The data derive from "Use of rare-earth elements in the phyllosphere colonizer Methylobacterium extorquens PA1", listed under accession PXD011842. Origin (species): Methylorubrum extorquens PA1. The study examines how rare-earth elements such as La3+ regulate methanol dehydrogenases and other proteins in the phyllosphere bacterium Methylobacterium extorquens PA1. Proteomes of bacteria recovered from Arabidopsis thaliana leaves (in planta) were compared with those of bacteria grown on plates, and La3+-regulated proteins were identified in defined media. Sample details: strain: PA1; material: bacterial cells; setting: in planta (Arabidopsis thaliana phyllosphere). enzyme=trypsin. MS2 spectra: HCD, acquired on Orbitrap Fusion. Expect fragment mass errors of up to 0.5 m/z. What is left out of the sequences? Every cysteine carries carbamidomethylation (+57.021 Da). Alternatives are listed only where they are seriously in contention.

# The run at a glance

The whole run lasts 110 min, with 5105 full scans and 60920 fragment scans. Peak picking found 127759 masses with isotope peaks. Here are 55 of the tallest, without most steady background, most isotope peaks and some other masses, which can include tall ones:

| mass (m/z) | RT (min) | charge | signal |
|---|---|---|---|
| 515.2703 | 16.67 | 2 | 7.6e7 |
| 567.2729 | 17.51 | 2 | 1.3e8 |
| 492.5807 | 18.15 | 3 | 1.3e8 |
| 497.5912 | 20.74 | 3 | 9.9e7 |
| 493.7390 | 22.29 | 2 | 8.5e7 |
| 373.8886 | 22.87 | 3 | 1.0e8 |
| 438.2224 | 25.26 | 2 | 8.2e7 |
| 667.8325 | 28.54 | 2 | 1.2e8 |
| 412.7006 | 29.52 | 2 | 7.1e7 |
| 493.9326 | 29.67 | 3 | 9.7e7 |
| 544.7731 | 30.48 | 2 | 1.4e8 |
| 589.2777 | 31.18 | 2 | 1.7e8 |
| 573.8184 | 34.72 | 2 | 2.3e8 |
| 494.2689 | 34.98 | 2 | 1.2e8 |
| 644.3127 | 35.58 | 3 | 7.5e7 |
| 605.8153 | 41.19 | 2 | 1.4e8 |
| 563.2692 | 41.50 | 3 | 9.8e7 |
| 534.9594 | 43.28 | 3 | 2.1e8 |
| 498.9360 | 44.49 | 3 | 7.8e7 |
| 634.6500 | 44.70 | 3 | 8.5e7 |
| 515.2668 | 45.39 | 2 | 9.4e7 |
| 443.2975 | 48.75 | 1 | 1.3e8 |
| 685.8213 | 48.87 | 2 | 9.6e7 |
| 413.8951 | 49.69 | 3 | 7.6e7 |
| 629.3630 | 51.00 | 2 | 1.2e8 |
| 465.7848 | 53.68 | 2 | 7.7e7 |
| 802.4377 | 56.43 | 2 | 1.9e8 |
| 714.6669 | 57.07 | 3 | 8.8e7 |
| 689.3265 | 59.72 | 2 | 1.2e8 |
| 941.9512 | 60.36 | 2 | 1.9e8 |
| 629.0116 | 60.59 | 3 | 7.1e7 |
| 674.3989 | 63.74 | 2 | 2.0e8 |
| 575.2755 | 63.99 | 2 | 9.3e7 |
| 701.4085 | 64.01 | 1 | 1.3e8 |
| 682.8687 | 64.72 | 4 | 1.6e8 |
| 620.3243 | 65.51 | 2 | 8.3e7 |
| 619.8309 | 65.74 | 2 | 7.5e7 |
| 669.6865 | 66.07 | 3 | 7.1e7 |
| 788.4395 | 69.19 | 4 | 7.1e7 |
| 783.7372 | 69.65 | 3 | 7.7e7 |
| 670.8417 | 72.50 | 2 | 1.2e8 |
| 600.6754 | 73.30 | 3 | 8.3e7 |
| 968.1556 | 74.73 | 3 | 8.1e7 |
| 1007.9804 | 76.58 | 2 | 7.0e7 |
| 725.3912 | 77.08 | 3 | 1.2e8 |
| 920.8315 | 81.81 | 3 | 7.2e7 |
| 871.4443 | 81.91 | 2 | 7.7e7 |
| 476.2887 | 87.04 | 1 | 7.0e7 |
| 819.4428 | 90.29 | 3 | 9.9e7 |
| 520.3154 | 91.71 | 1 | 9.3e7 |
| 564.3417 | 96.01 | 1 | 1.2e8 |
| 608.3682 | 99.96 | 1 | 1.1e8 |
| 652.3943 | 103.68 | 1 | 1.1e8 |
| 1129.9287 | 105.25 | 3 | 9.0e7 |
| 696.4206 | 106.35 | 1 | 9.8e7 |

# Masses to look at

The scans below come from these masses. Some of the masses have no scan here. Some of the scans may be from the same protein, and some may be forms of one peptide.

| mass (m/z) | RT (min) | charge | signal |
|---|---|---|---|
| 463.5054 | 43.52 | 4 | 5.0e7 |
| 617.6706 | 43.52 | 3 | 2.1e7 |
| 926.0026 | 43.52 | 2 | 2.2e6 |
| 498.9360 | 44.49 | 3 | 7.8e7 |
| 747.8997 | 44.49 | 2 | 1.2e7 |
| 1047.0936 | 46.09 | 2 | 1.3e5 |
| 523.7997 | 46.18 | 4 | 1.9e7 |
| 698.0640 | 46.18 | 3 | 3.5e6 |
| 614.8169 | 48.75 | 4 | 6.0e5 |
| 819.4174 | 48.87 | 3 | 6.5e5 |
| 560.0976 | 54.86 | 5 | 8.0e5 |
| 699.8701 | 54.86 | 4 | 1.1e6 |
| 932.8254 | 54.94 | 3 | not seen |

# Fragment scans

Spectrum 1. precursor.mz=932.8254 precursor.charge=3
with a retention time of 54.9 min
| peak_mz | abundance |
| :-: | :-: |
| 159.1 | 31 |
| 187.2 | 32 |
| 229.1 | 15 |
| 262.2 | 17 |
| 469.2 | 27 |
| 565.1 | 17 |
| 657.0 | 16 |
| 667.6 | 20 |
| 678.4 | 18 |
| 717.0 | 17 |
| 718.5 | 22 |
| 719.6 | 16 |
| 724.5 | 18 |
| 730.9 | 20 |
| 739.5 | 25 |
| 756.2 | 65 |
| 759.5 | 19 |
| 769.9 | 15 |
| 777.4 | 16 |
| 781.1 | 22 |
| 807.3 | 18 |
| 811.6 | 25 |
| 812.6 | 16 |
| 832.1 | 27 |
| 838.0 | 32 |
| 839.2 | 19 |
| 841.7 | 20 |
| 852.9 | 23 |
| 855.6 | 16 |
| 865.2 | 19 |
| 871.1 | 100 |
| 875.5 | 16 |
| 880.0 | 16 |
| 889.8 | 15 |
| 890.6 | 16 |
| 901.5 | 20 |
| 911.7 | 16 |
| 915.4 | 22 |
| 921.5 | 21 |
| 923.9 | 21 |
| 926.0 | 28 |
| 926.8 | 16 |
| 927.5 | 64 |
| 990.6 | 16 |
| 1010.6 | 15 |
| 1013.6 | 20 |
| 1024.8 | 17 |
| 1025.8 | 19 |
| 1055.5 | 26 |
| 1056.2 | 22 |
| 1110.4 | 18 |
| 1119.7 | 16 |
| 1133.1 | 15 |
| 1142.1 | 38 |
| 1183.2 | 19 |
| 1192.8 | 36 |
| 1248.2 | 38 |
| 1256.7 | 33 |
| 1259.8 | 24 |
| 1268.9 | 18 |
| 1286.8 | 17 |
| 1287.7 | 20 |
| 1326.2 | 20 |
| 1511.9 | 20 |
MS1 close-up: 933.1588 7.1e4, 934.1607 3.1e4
Fragment ions: a2 (159.1), b2 (187.2), y2 (262.2), y12^2+ (657.0), y6 (718.5), y14^2+ (756.2), y23^3+ (838.0), y7 (855.6), y24^3+ (871.1), y17^2+ (926.0), y9 (1013.6), y19^2+ (1055.5), b12 (1286.8), b25^2+ (1326.2)
Match: SVVQTGDMKLNLPTALDSAHQSKLDK
Assignment confidence: confident
From: DUF305 domain-containing protein (BK022_13360, A0A1S1P4R1, Methylorubrum extorquens)

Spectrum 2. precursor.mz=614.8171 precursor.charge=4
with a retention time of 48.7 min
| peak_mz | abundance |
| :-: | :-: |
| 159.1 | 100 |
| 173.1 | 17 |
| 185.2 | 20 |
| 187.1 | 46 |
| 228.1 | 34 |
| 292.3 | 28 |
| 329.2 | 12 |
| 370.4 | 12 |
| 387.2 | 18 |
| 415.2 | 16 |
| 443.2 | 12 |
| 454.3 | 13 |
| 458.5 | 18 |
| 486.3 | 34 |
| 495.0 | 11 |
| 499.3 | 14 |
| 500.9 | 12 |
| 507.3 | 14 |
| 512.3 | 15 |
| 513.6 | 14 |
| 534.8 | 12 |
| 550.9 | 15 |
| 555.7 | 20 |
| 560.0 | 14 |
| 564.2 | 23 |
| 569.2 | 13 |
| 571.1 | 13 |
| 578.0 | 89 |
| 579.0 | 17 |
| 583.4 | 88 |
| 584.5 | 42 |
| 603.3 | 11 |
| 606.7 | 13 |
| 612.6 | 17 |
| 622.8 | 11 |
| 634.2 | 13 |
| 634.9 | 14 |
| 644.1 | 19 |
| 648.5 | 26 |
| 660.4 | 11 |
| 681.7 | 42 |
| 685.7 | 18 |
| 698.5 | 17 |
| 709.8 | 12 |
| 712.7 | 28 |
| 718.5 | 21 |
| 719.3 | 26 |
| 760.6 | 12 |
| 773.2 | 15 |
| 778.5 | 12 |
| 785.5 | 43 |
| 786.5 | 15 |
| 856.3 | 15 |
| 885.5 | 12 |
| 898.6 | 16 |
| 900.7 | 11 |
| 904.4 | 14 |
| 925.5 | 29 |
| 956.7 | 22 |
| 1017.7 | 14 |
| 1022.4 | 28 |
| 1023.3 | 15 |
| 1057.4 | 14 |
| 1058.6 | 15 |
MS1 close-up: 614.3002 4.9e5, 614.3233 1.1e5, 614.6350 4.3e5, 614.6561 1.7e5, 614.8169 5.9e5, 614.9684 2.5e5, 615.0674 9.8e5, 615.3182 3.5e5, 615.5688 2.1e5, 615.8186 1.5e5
Fragment ions: a2 (159.1), b2 (187.1), y4 (499.3), y11^2+ (578.0), y12^2+ (634.2), y19^3+ (681.7), y8 or y16^2+ (885.5), b17^2+ (900.7), y10 (1057.4)
Match: SVVQTGDM(+15.99)KLNLPTALDSAHQSK
Assignment confidence: fairly confident
From: DUF305 domain-containing protein (BK022_13360, A0A1S1P4R1, Methylorubrum extorquens)

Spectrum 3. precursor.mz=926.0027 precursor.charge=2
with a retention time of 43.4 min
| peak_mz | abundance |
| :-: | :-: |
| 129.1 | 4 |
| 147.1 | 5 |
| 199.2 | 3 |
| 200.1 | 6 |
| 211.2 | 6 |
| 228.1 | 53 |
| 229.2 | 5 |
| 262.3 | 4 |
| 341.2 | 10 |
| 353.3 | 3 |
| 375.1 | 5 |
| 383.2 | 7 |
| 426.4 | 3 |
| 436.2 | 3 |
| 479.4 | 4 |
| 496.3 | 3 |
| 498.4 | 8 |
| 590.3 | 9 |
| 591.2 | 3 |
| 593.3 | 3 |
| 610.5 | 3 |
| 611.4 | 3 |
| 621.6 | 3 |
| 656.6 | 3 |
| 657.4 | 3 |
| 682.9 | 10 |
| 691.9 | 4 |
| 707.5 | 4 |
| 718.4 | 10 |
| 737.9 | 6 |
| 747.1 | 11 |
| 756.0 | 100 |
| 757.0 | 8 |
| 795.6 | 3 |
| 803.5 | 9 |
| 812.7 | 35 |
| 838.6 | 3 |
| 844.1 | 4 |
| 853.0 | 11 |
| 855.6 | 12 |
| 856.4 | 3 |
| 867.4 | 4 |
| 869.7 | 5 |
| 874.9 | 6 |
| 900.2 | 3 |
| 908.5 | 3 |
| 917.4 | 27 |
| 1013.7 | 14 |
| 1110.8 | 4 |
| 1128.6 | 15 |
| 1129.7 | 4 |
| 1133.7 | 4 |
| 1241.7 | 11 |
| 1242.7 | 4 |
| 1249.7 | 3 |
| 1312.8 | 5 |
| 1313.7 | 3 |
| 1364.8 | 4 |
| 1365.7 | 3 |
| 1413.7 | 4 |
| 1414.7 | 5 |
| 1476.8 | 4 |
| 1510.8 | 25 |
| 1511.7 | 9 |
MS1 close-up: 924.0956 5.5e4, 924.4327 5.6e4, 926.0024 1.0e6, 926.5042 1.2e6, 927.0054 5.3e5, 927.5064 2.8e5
Compared with scan 1, the neutral mass is about 945.46 Da lighter. Recurring here: scan 1's y2, y6, y7, y9 and y14^2+. Moved by the same mass, divided by the ion's charge: scan 1's b12 to 341.2 (b3 here), b25^2+ to 853.0 (b16^2+ here).
Fragment ions: y1-H2O (129.1), y1 (147.1), a2 (200.1), b2-NH3 (211.2), b2 (228.1), y2 (262.3), b3 (341.2), y3 (375.1), y5 (590.3), y5 iso1 (591.2), b6-NH3 (593.3), b6 (610.5), y11^2+ (621.6), y13^2+ (707.5), y6 (718.4), y14-H2O^2+ (747.1), y14^2+ (756.0), y15-H2O^2+ (803.5), y15^2+ (812.7), b16^2+ (853.0), y7 (855.6), y7 iso1 (856.4), y16^2+ (869.7), y9 (1013.7), y10 (1128.6), y10 iso1 (1129.7), b11 (1133.7), y11 (1241.7), y11 iso1 (1242.7), y12 (1312.8), y12 iso1 (1313.7), y13 (1413.7), b14 (1476.8), y14 (1510.8), y14 iso1 (1511.7)
Match: LNLPTALDSAHQSKLDK
Assignment confidence: confident
From: DUF305 domain-containing protein (BK022_13360, A0A1S1P4R1, Methylorubrum extorquens)

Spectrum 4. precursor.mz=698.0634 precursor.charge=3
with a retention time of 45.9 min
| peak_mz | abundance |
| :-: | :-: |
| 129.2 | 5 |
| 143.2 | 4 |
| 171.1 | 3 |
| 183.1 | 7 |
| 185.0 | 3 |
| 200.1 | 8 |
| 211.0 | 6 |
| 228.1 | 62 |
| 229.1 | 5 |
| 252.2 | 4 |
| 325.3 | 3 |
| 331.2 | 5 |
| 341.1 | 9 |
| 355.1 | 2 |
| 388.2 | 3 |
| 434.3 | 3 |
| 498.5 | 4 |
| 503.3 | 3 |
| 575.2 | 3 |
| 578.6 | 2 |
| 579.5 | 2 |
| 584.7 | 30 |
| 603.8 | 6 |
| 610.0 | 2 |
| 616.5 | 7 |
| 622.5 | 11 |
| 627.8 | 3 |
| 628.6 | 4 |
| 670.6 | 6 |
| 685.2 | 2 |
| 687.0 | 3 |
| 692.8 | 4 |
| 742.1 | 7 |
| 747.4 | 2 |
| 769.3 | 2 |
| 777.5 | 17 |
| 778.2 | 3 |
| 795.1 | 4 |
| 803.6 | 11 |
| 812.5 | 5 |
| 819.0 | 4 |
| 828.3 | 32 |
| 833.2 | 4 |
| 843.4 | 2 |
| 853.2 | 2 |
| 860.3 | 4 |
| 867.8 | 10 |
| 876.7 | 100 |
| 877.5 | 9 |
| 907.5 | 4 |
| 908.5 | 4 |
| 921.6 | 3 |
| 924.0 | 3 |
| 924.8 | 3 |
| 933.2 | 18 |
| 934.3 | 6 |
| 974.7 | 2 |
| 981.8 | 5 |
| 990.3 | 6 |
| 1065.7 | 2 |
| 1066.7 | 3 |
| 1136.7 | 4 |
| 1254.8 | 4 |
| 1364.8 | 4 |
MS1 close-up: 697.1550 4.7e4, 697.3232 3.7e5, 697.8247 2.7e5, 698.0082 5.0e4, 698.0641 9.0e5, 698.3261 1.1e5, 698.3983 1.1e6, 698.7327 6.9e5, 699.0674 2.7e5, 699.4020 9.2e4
Relative to scan 3, this peptide measures about 241.18 Da heavier. Shared peaks include that scan's b2 and b3. Moved by the same mass, divided by the ion's charge: that scan's y1 to 388.2 (y3 here), y2 to 503.3 (y4 here), y9 to 1254.8 (y11 here), y11^2+ to 742.1 (y13^2+ here), y13^2+ to 828.3 (y15^2+ here).
Fragment ions: a2 (200.1), b2-NH3 (211.0), b2 (228.1), y4^2+ (252.2), b3 (341.1), y3 (388.2), y4 (503.3), y10^2+ or y16^3+ (584.7), b12-H2O^2+ or y17^3+ (622.5), y11^2+ (627.8), y13^2+ (742.1), y14^2+ (777.5), y15^2+ (828.3), y16-H2O^2+ or y16-NH3^2+ (867.8), y16^2+ (876.7), b9-H2O (907.5), y17^2+ (933.2), y11 (1254.8)
Match: LNLPTALDSAHQSKLDKLK
Assignment confidence: confident
From: DUF305 domain-containing protein (BK022_13360, A0A1S1P4R1, Methylorubrum extorquens)

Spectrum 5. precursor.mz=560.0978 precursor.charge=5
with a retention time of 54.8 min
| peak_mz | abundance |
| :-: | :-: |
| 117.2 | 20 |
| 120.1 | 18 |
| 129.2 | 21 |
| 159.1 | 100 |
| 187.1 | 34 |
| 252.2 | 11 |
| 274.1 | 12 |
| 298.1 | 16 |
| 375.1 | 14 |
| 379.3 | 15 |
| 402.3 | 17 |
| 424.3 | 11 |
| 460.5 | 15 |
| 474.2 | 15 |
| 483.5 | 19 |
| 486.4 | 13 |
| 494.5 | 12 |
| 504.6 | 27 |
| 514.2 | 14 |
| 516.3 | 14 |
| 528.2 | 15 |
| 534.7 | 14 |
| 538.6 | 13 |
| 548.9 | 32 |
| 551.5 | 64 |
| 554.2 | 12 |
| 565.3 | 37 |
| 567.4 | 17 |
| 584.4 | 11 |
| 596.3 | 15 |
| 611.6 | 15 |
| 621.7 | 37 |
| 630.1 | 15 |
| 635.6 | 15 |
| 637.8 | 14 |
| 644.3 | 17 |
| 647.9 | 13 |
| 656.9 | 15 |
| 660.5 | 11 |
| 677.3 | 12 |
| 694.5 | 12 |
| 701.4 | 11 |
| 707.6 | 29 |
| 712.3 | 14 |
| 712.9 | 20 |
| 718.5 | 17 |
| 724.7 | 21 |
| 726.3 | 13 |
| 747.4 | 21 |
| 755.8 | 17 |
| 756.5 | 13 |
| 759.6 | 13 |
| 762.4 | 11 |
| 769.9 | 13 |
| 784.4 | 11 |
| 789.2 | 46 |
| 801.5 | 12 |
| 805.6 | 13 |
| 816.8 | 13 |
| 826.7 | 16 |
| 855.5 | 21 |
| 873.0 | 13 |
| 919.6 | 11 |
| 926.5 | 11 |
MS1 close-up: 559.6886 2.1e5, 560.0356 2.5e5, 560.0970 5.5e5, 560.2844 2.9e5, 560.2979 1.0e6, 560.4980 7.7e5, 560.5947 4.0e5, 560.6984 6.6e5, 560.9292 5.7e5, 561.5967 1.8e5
Same neutral mass as scan 1, at another charge and at about the same time. Shared peaks include scan 1's b2, y6 and y7.
Fragment ions: y1-H2O (129.2), a2 (159.1), b2 (187.1), y3 (375.1), y10^2+ (565.3), y11^2+ (621.7), y6-NH3 (701.4), y13^2+ (707.6), y6 (718.5), y7 (855.5), y8 (926.5)
Match: SVVQTGDMKLNLPTALDSAHQSKLDK
Assignment confidence: confident
From: DUF305 domain-containing protein (BK022_13360, A0A1S1P4R1, Methylorubrum extorquens)

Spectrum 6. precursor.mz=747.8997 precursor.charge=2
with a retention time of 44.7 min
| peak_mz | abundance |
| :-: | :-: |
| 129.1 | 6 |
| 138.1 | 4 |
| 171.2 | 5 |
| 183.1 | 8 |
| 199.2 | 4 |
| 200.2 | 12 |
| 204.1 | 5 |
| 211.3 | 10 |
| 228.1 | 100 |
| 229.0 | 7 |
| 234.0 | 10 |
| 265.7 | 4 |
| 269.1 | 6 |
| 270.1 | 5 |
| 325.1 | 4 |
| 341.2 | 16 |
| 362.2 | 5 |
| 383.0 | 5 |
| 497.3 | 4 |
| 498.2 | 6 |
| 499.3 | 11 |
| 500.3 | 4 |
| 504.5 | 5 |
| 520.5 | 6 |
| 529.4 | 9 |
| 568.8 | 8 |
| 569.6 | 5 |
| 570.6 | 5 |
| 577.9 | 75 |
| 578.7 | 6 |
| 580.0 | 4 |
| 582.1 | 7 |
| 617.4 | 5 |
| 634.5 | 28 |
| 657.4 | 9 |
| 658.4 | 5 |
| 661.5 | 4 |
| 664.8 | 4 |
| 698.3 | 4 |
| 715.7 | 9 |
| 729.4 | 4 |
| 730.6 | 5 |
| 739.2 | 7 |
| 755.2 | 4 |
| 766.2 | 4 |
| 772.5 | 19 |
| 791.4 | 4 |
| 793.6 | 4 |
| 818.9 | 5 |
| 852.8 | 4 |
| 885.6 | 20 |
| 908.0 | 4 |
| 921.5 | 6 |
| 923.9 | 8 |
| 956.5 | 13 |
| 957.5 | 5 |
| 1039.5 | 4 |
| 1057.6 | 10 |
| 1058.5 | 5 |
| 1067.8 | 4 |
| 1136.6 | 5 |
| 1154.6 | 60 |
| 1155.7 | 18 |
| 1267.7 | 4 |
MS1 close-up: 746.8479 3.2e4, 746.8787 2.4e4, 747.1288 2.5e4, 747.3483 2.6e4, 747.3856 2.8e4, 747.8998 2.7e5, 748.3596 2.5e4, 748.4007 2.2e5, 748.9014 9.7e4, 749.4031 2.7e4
Compared with scan 3, the neutral mass is about 356.21 Da lighter. The peaks in common include that scan's b2 and b3. Shifted by that mass: that scan's y5 to 234.0 (y2 here), y6 to 362.2 (y3 here), y7 to 499.3 (y4 here), y9 to 657.4 (y6 here), y10 to 772.5 (y7 here).
Fragment ions: y1-H2O (129.1), a2 (200.2), b2-NH3 (211.3), b2 (228.1), y2 (234.0), b3 (341.2), y3 (362.2), y4 (499.3), y4 iso1 (500.3), y10^2+ (529.4), y11-H2O^2+ (568.8), y11^2+ (577.9), y12^2+ (634.5), y6 (657.4), y6 iso1 (658.4), y7 (772.5), y8 (885.6), y9 (956.5), y9 iso1 (957.5), y10-H2O (1039.5), y10 (1057.6), y10 iso1 (1058.5), y11-H2O (1136.6), y11 (1154.6), y11 iso1 (1155.7), y12 (1267.7)
Match: LNLPTALDSAHQSK
Assignment confidence: confident
From: DUF305 domain-containing protein (BK022_13360, A0A1S1P4R1, Methylorubrum extorquens)

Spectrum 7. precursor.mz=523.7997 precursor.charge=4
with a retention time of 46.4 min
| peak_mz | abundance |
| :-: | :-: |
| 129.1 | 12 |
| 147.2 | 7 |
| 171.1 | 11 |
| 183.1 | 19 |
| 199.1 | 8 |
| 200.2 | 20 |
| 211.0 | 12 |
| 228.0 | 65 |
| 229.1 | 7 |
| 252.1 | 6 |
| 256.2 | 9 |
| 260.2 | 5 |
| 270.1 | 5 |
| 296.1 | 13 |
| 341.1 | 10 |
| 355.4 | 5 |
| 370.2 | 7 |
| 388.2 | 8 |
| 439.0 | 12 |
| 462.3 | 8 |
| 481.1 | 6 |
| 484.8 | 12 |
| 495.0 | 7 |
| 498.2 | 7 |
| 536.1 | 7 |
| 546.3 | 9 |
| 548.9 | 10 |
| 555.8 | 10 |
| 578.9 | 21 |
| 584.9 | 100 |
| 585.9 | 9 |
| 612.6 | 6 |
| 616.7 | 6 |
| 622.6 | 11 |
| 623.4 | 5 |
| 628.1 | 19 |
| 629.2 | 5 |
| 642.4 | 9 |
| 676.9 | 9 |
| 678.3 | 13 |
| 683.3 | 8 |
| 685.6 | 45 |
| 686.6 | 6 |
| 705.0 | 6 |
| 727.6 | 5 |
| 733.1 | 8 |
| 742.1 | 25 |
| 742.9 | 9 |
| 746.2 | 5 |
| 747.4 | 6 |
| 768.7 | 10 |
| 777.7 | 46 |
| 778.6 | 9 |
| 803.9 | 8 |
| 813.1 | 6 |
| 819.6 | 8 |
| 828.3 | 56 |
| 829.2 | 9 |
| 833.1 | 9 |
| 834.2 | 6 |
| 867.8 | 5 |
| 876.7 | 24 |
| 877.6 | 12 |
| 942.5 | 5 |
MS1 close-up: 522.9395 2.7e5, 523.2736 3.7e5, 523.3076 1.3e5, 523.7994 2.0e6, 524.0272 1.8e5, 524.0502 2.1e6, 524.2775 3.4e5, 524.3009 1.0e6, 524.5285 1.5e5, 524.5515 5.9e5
Same neutral mass as scan 4, in a different charge state and at about the same time. Shared peaks include that scan's b3, y3, y4^2+, y11^2+, y13^2+, y14^2+, y15^2+ and y16^2+.
Fragment ions: y1-H2O (129.1), y1 (147.2), a2 (200.2), b2-NH3 (211.0), b2 (228.0), y4^2+ (252.1), y2 (260.2), b3 (341.1), y3 (388.2), y9^2+ (548.9), y17^3+ or b12-H2O^2+ (622.6), y11^2+ (628.1), y12^2+ (685.6), y13^2+ (742.1), y14^2+ (777.7), y15^2+ (828.3), y16^2+ (876.7), y8-NH3 (942.5)
Match: LNLPTALDSAHQSKLDKLK
Assignment confidence: confident
From: DUF305 domain-containing protein (BK022_13360, A0A1S1P4R1, Methylorubrum extorquens)

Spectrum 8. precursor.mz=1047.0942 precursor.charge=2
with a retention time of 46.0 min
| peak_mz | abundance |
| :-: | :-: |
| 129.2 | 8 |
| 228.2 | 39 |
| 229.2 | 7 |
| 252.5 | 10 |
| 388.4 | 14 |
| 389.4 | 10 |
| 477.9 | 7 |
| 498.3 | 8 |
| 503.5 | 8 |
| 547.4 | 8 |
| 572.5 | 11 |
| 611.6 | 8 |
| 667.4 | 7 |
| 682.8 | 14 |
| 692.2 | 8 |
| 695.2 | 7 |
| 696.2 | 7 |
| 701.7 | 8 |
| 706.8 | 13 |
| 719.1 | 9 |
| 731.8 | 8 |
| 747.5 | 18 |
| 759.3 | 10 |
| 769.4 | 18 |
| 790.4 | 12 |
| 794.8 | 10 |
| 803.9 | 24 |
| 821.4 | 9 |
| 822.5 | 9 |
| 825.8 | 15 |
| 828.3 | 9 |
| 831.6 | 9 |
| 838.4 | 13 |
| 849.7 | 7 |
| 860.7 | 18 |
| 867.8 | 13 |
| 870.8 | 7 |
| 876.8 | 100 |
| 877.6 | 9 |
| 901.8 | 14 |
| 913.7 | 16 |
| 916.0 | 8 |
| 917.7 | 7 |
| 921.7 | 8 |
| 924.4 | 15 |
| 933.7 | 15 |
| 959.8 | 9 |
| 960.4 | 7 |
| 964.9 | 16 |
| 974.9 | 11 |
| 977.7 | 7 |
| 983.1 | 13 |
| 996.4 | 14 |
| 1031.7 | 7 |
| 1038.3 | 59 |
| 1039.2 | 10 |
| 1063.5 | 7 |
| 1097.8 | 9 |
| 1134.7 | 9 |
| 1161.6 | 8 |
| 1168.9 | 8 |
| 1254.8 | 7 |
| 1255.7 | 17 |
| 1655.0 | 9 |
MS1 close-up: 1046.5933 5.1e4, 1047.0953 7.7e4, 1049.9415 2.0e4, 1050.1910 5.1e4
Fragment ions: y1-H2O (129.2), b2 (228.2), y3 (388.4), b8-NH3 (821.4), y15^2+ (828.3), y7 (831.6), b8 (838.4), y16^2+ (876.8), y8 (959.8), b10 (996.4), y11 (1254.8), y15 (1655.0)
Match: LNLPTALDSAHQSKLDKLK as its M+1 isotope
Assignment confidence: fairly confident
Could also be: LNLPTALDSAHQ(+0.98)SKLDKLK, doubtful
Deamidation and a 13C precursor both add about 1 Da.
From: DUF305 domain-containing protein (BK022_13360, A0A1S1P4R1, Methylorubrum extorquens)

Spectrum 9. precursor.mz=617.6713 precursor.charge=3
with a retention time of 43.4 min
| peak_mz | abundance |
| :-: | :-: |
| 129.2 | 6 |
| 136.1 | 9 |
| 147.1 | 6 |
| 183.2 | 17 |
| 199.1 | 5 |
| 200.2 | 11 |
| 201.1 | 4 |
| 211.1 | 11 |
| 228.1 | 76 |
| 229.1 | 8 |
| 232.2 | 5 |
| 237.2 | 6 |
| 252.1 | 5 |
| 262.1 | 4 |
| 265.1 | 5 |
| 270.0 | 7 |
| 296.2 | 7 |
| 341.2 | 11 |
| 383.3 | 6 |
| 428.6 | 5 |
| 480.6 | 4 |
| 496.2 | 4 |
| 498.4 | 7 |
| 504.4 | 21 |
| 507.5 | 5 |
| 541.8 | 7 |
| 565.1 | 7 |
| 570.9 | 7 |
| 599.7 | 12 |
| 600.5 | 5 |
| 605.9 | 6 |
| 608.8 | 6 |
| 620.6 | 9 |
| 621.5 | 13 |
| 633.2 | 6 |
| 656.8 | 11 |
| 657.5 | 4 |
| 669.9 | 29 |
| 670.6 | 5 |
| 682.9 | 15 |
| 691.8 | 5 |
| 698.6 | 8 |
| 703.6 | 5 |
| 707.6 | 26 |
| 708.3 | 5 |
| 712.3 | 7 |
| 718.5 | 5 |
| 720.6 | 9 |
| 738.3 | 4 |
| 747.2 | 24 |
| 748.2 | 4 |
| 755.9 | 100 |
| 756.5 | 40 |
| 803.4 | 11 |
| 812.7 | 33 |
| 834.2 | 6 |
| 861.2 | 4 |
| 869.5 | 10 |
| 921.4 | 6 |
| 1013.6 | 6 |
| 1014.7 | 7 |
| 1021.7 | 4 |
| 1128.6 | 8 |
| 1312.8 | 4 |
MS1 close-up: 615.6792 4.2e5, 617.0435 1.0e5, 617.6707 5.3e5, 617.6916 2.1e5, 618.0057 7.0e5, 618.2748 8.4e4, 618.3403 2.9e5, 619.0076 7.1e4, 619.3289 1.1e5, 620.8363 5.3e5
Same neutral mass as scan 3, in a different charge state and at about the same time. The peaks in common include that scan's y9, y10, y11^2+, y12, y13^2+, y14^2+, y15^2+ and y16^2+.
Fragment ions: y1 (147.1), a2 (200.2), b2-NH3 (211.1), b2 (228.1), y2 (262.1), b3 (341.2), y14^3+ (504.4), y9^2+ (507.5), y10^2+ (565.1), y11^2+ (621.5), y12^2+ (656.8), y13-H2O^2+ (698.6), y13^2+ (707.6), y6 (718.5), y14-H2O^2+ (747.2), y14^2+ (755.9), y15-H2O^2+ (803.4), y15^2+ (812.7), y16^2+ (869.5), y9 (1013.6), y10 (1128.6), y12 (1312.8)
Match: LNLPTALDSAHQSKLDK
Assignment confidence: confident
From: DUF305 domain-containing protein (BK022_13360, A0A1S1P4R1, Methylorubrum extorquens)

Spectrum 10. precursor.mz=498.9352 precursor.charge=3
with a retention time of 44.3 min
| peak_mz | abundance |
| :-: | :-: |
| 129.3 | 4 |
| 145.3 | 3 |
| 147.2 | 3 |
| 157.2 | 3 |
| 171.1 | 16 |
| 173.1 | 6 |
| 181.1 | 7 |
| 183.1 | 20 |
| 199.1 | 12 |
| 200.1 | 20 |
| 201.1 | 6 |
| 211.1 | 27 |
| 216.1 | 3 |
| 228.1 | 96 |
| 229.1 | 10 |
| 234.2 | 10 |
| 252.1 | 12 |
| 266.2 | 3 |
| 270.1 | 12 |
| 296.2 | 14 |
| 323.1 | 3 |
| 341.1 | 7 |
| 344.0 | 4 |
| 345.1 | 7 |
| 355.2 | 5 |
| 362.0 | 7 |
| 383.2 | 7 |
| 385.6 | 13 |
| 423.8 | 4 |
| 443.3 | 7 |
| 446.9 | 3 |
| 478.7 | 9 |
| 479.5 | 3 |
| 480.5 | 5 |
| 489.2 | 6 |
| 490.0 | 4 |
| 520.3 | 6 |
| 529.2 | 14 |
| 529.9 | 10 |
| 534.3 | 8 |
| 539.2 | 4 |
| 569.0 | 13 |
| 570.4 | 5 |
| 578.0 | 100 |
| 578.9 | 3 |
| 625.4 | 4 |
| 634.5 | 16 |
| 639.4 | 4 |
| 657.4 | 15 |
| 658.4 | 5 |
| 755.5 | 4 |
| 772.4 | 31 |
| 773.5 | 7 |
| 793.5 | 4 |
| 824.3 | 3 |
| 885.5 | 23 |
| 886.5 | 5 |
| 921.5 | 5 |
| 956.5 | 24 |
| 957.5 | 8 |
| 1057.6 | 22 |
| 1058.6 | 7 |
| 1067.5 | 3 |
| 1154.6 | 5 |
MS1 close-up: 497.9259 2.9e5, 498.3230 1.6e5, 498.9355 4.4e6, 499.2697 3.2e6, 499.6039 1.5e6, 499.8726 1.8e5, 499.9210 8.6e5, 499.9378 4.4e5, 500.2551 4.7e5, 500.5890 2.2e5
Same neutral mass as scan 6, in a different charge state and at about the same time. Shared peaks include scan 6's y7, y8, y9, y10, y10^2+, y11, y11^2+ and y12^2+.
Fragment ions: y1 (147.2), a2 (200.1), b2-NH3 (211.1), y2-H2O (216.1), b2 (228.1), y2 (234.2), y8^3+ (296.2), y11^3+ (385.6), y8^2+ (443.3), y9^2+ (478.7), y10^2+ (529.2), b5 (539.2), y11-H2O^2+ (569.0), y5 (570.4), y11^2+ (578.0), y12-H2O^2+ (625.4), y12^2+ (634.5), y6-H2O (639.4), y6 (657.4), y6 iso1 (658.4), y7 (772.4), y7 iso1 (773.5), y8 (885.5), y8 iso1 (886.5), y9 (956.5), y9 iso1 (957.5), y10 (1057.6), y10 iso1 (1058.6), y11 (1154.6)
Match: LNLPTALDSAHQSK
Assignment confidence: confident
From: DUF305 domain-containing protein (BK022_13360, A0A1S1P4R1, Methylorubrum extorquens)

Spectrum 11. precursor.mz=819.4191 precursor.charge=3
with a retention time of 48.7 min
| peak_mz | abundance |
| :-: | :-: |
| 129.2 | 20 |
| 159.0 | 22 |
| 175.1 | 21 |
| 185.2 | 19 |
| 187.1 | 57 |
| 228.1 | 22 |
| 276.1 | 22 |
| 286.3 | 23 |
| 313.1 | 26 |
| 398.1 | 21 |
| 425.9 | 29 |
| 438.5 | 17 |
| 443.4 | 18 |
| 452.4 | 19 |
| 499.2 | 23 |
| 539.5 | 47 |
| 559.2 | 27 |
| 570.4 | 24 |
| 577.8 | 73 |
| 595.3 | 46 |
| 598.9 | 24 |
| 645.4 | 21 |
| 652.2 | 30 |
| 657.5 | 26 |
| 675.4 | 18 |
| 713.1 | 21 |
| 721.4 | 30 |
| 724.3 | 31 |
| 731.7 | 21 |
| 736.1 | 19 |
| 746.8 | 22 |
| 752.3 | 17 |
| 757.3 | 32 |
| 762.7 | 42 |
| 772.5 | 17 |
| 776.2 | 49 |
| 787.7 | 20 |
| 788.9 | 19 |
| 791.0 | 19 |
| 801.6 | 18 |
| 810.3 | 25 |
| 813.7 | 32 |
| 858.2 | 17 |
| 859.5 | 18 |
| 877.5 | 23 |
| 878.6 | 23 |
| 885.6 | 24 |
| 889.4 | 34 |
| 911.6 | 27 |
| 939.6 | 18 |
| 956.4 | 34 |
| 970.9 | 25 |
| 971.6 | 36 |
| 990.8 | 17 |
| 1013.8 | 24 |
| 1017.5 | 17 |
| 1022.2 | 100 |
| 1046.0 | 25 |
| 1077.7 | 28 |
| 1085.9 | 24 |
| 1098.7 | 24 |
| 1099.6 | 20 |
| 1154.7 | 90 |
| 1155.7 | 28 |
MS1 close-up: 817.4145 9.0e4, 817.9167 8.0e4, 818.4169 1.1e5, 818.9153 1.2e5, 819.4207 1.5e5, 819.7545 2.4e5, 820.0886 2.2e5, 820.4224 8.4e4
Against scan 6, this peptide measures about 961.45 Da heavier. Shared peaks include scan 6's y6, y7, y9, y11 and y11^2+.
Fragment ions: y1-H2O (129.2), b2 (187.1), b3 (286.3), y8^2+ (443.4), y4 or y14^3+ (499.2), y5 (570.4), y11^2+ (577.8), b11^2+ (595.3), b12^2+ (652.2), y6 (657.5), y7 (772.5), prec-H2O^3+ (813.7), y8 or y16^2+ (885.6), y9-NH3 (939.6), y9 (956.4), y18^2+ (971.6), y19^2+ (1022.2), y11 (1154.7)
Match: SVVQTGDM(+15.99)KLNLPTALDSAHQSK
Assignment confidence: confident
From: DUF305 domain-containing protein (BK022_13360, A0A1S1P4R1, Methylorubrum extorquens)

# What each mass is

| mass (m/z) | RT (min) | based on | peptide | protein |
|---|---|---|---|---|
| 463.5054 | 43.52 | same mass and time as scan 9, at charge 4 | LNLPTALDSAHQSKLDK | DUF305 domain-containing protein (A0A1S1P4R1) |
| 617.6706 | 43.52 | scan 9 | LNLPTALDSAHQSKLDK | DUF305 domain-containing protein (A0A1S1P4R1) |
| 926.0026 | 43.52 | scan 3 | LNLPTALDSAHQSKLDK | DUF305 domain-containing protein (A0A1S1P4R1) |
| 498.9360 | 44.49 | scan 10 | LNLPTALDSAHQSK | DUF305 domain-containing protein (A0A1S1P4R1) |
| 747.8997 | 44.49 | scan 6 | LNLPTALDSAHQSK | DUF305 domain-containing protein (A0A1S1P4R1) |
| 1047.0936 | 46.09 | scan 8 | LNLPTALDSAHQSKLDKLK as its M+1 isotope | DUF305 domain-containing protein (A0A1S1P4R1) |
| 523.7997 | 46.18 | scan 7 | LNLPTALDSAHQSKLDKLK | DUF305 domain-containing protein (A0A1S1P4R1) |
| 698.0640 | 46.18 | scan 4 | LNLPTALDSAHQSKLDKLK | DUF305 domain-containing protein (A0A1S1P4R1) |
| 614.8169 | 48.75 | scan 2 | SVVQTGDM(+15.99)KLNLPTALDSAHQSK | DUF305 domain-containing protein (A0A1S1P4R1) |
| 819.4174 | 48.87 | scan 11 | SVVQTGDM(+15.99)KLNLPTALDSAHQSK | DUF305 domain-containing protein (A0A1S1P4R1) |
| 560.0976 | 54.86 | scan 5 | SVVQTGDMKLNLPTALDSAHQSKLDK | DUF305 domain-containing protein (A0A1S1P4R1) |
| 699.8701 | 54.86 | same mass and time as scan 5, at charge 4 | SVVQTGDMKLNLPTALDSAHQSKLDK | DUF305 domain-containing protein (A0A1S1P4R1) |
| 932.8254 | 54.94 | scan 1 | SVVQTGDMKLNLPTALDSAHQSKLDK | DUF305 domain-containing protein (A0A1S1P4R1) |

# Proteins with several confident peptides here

- Scans 1, 2, 3, 4, 5, 6, 7, 8, 9, 10 and 11: 5 peptides of DUF305 domain-containing protein (BK022_13360, A0A1S1P4R1, Methylorubrum extorquens). These scans cover residues 91-118 of its 181 residues.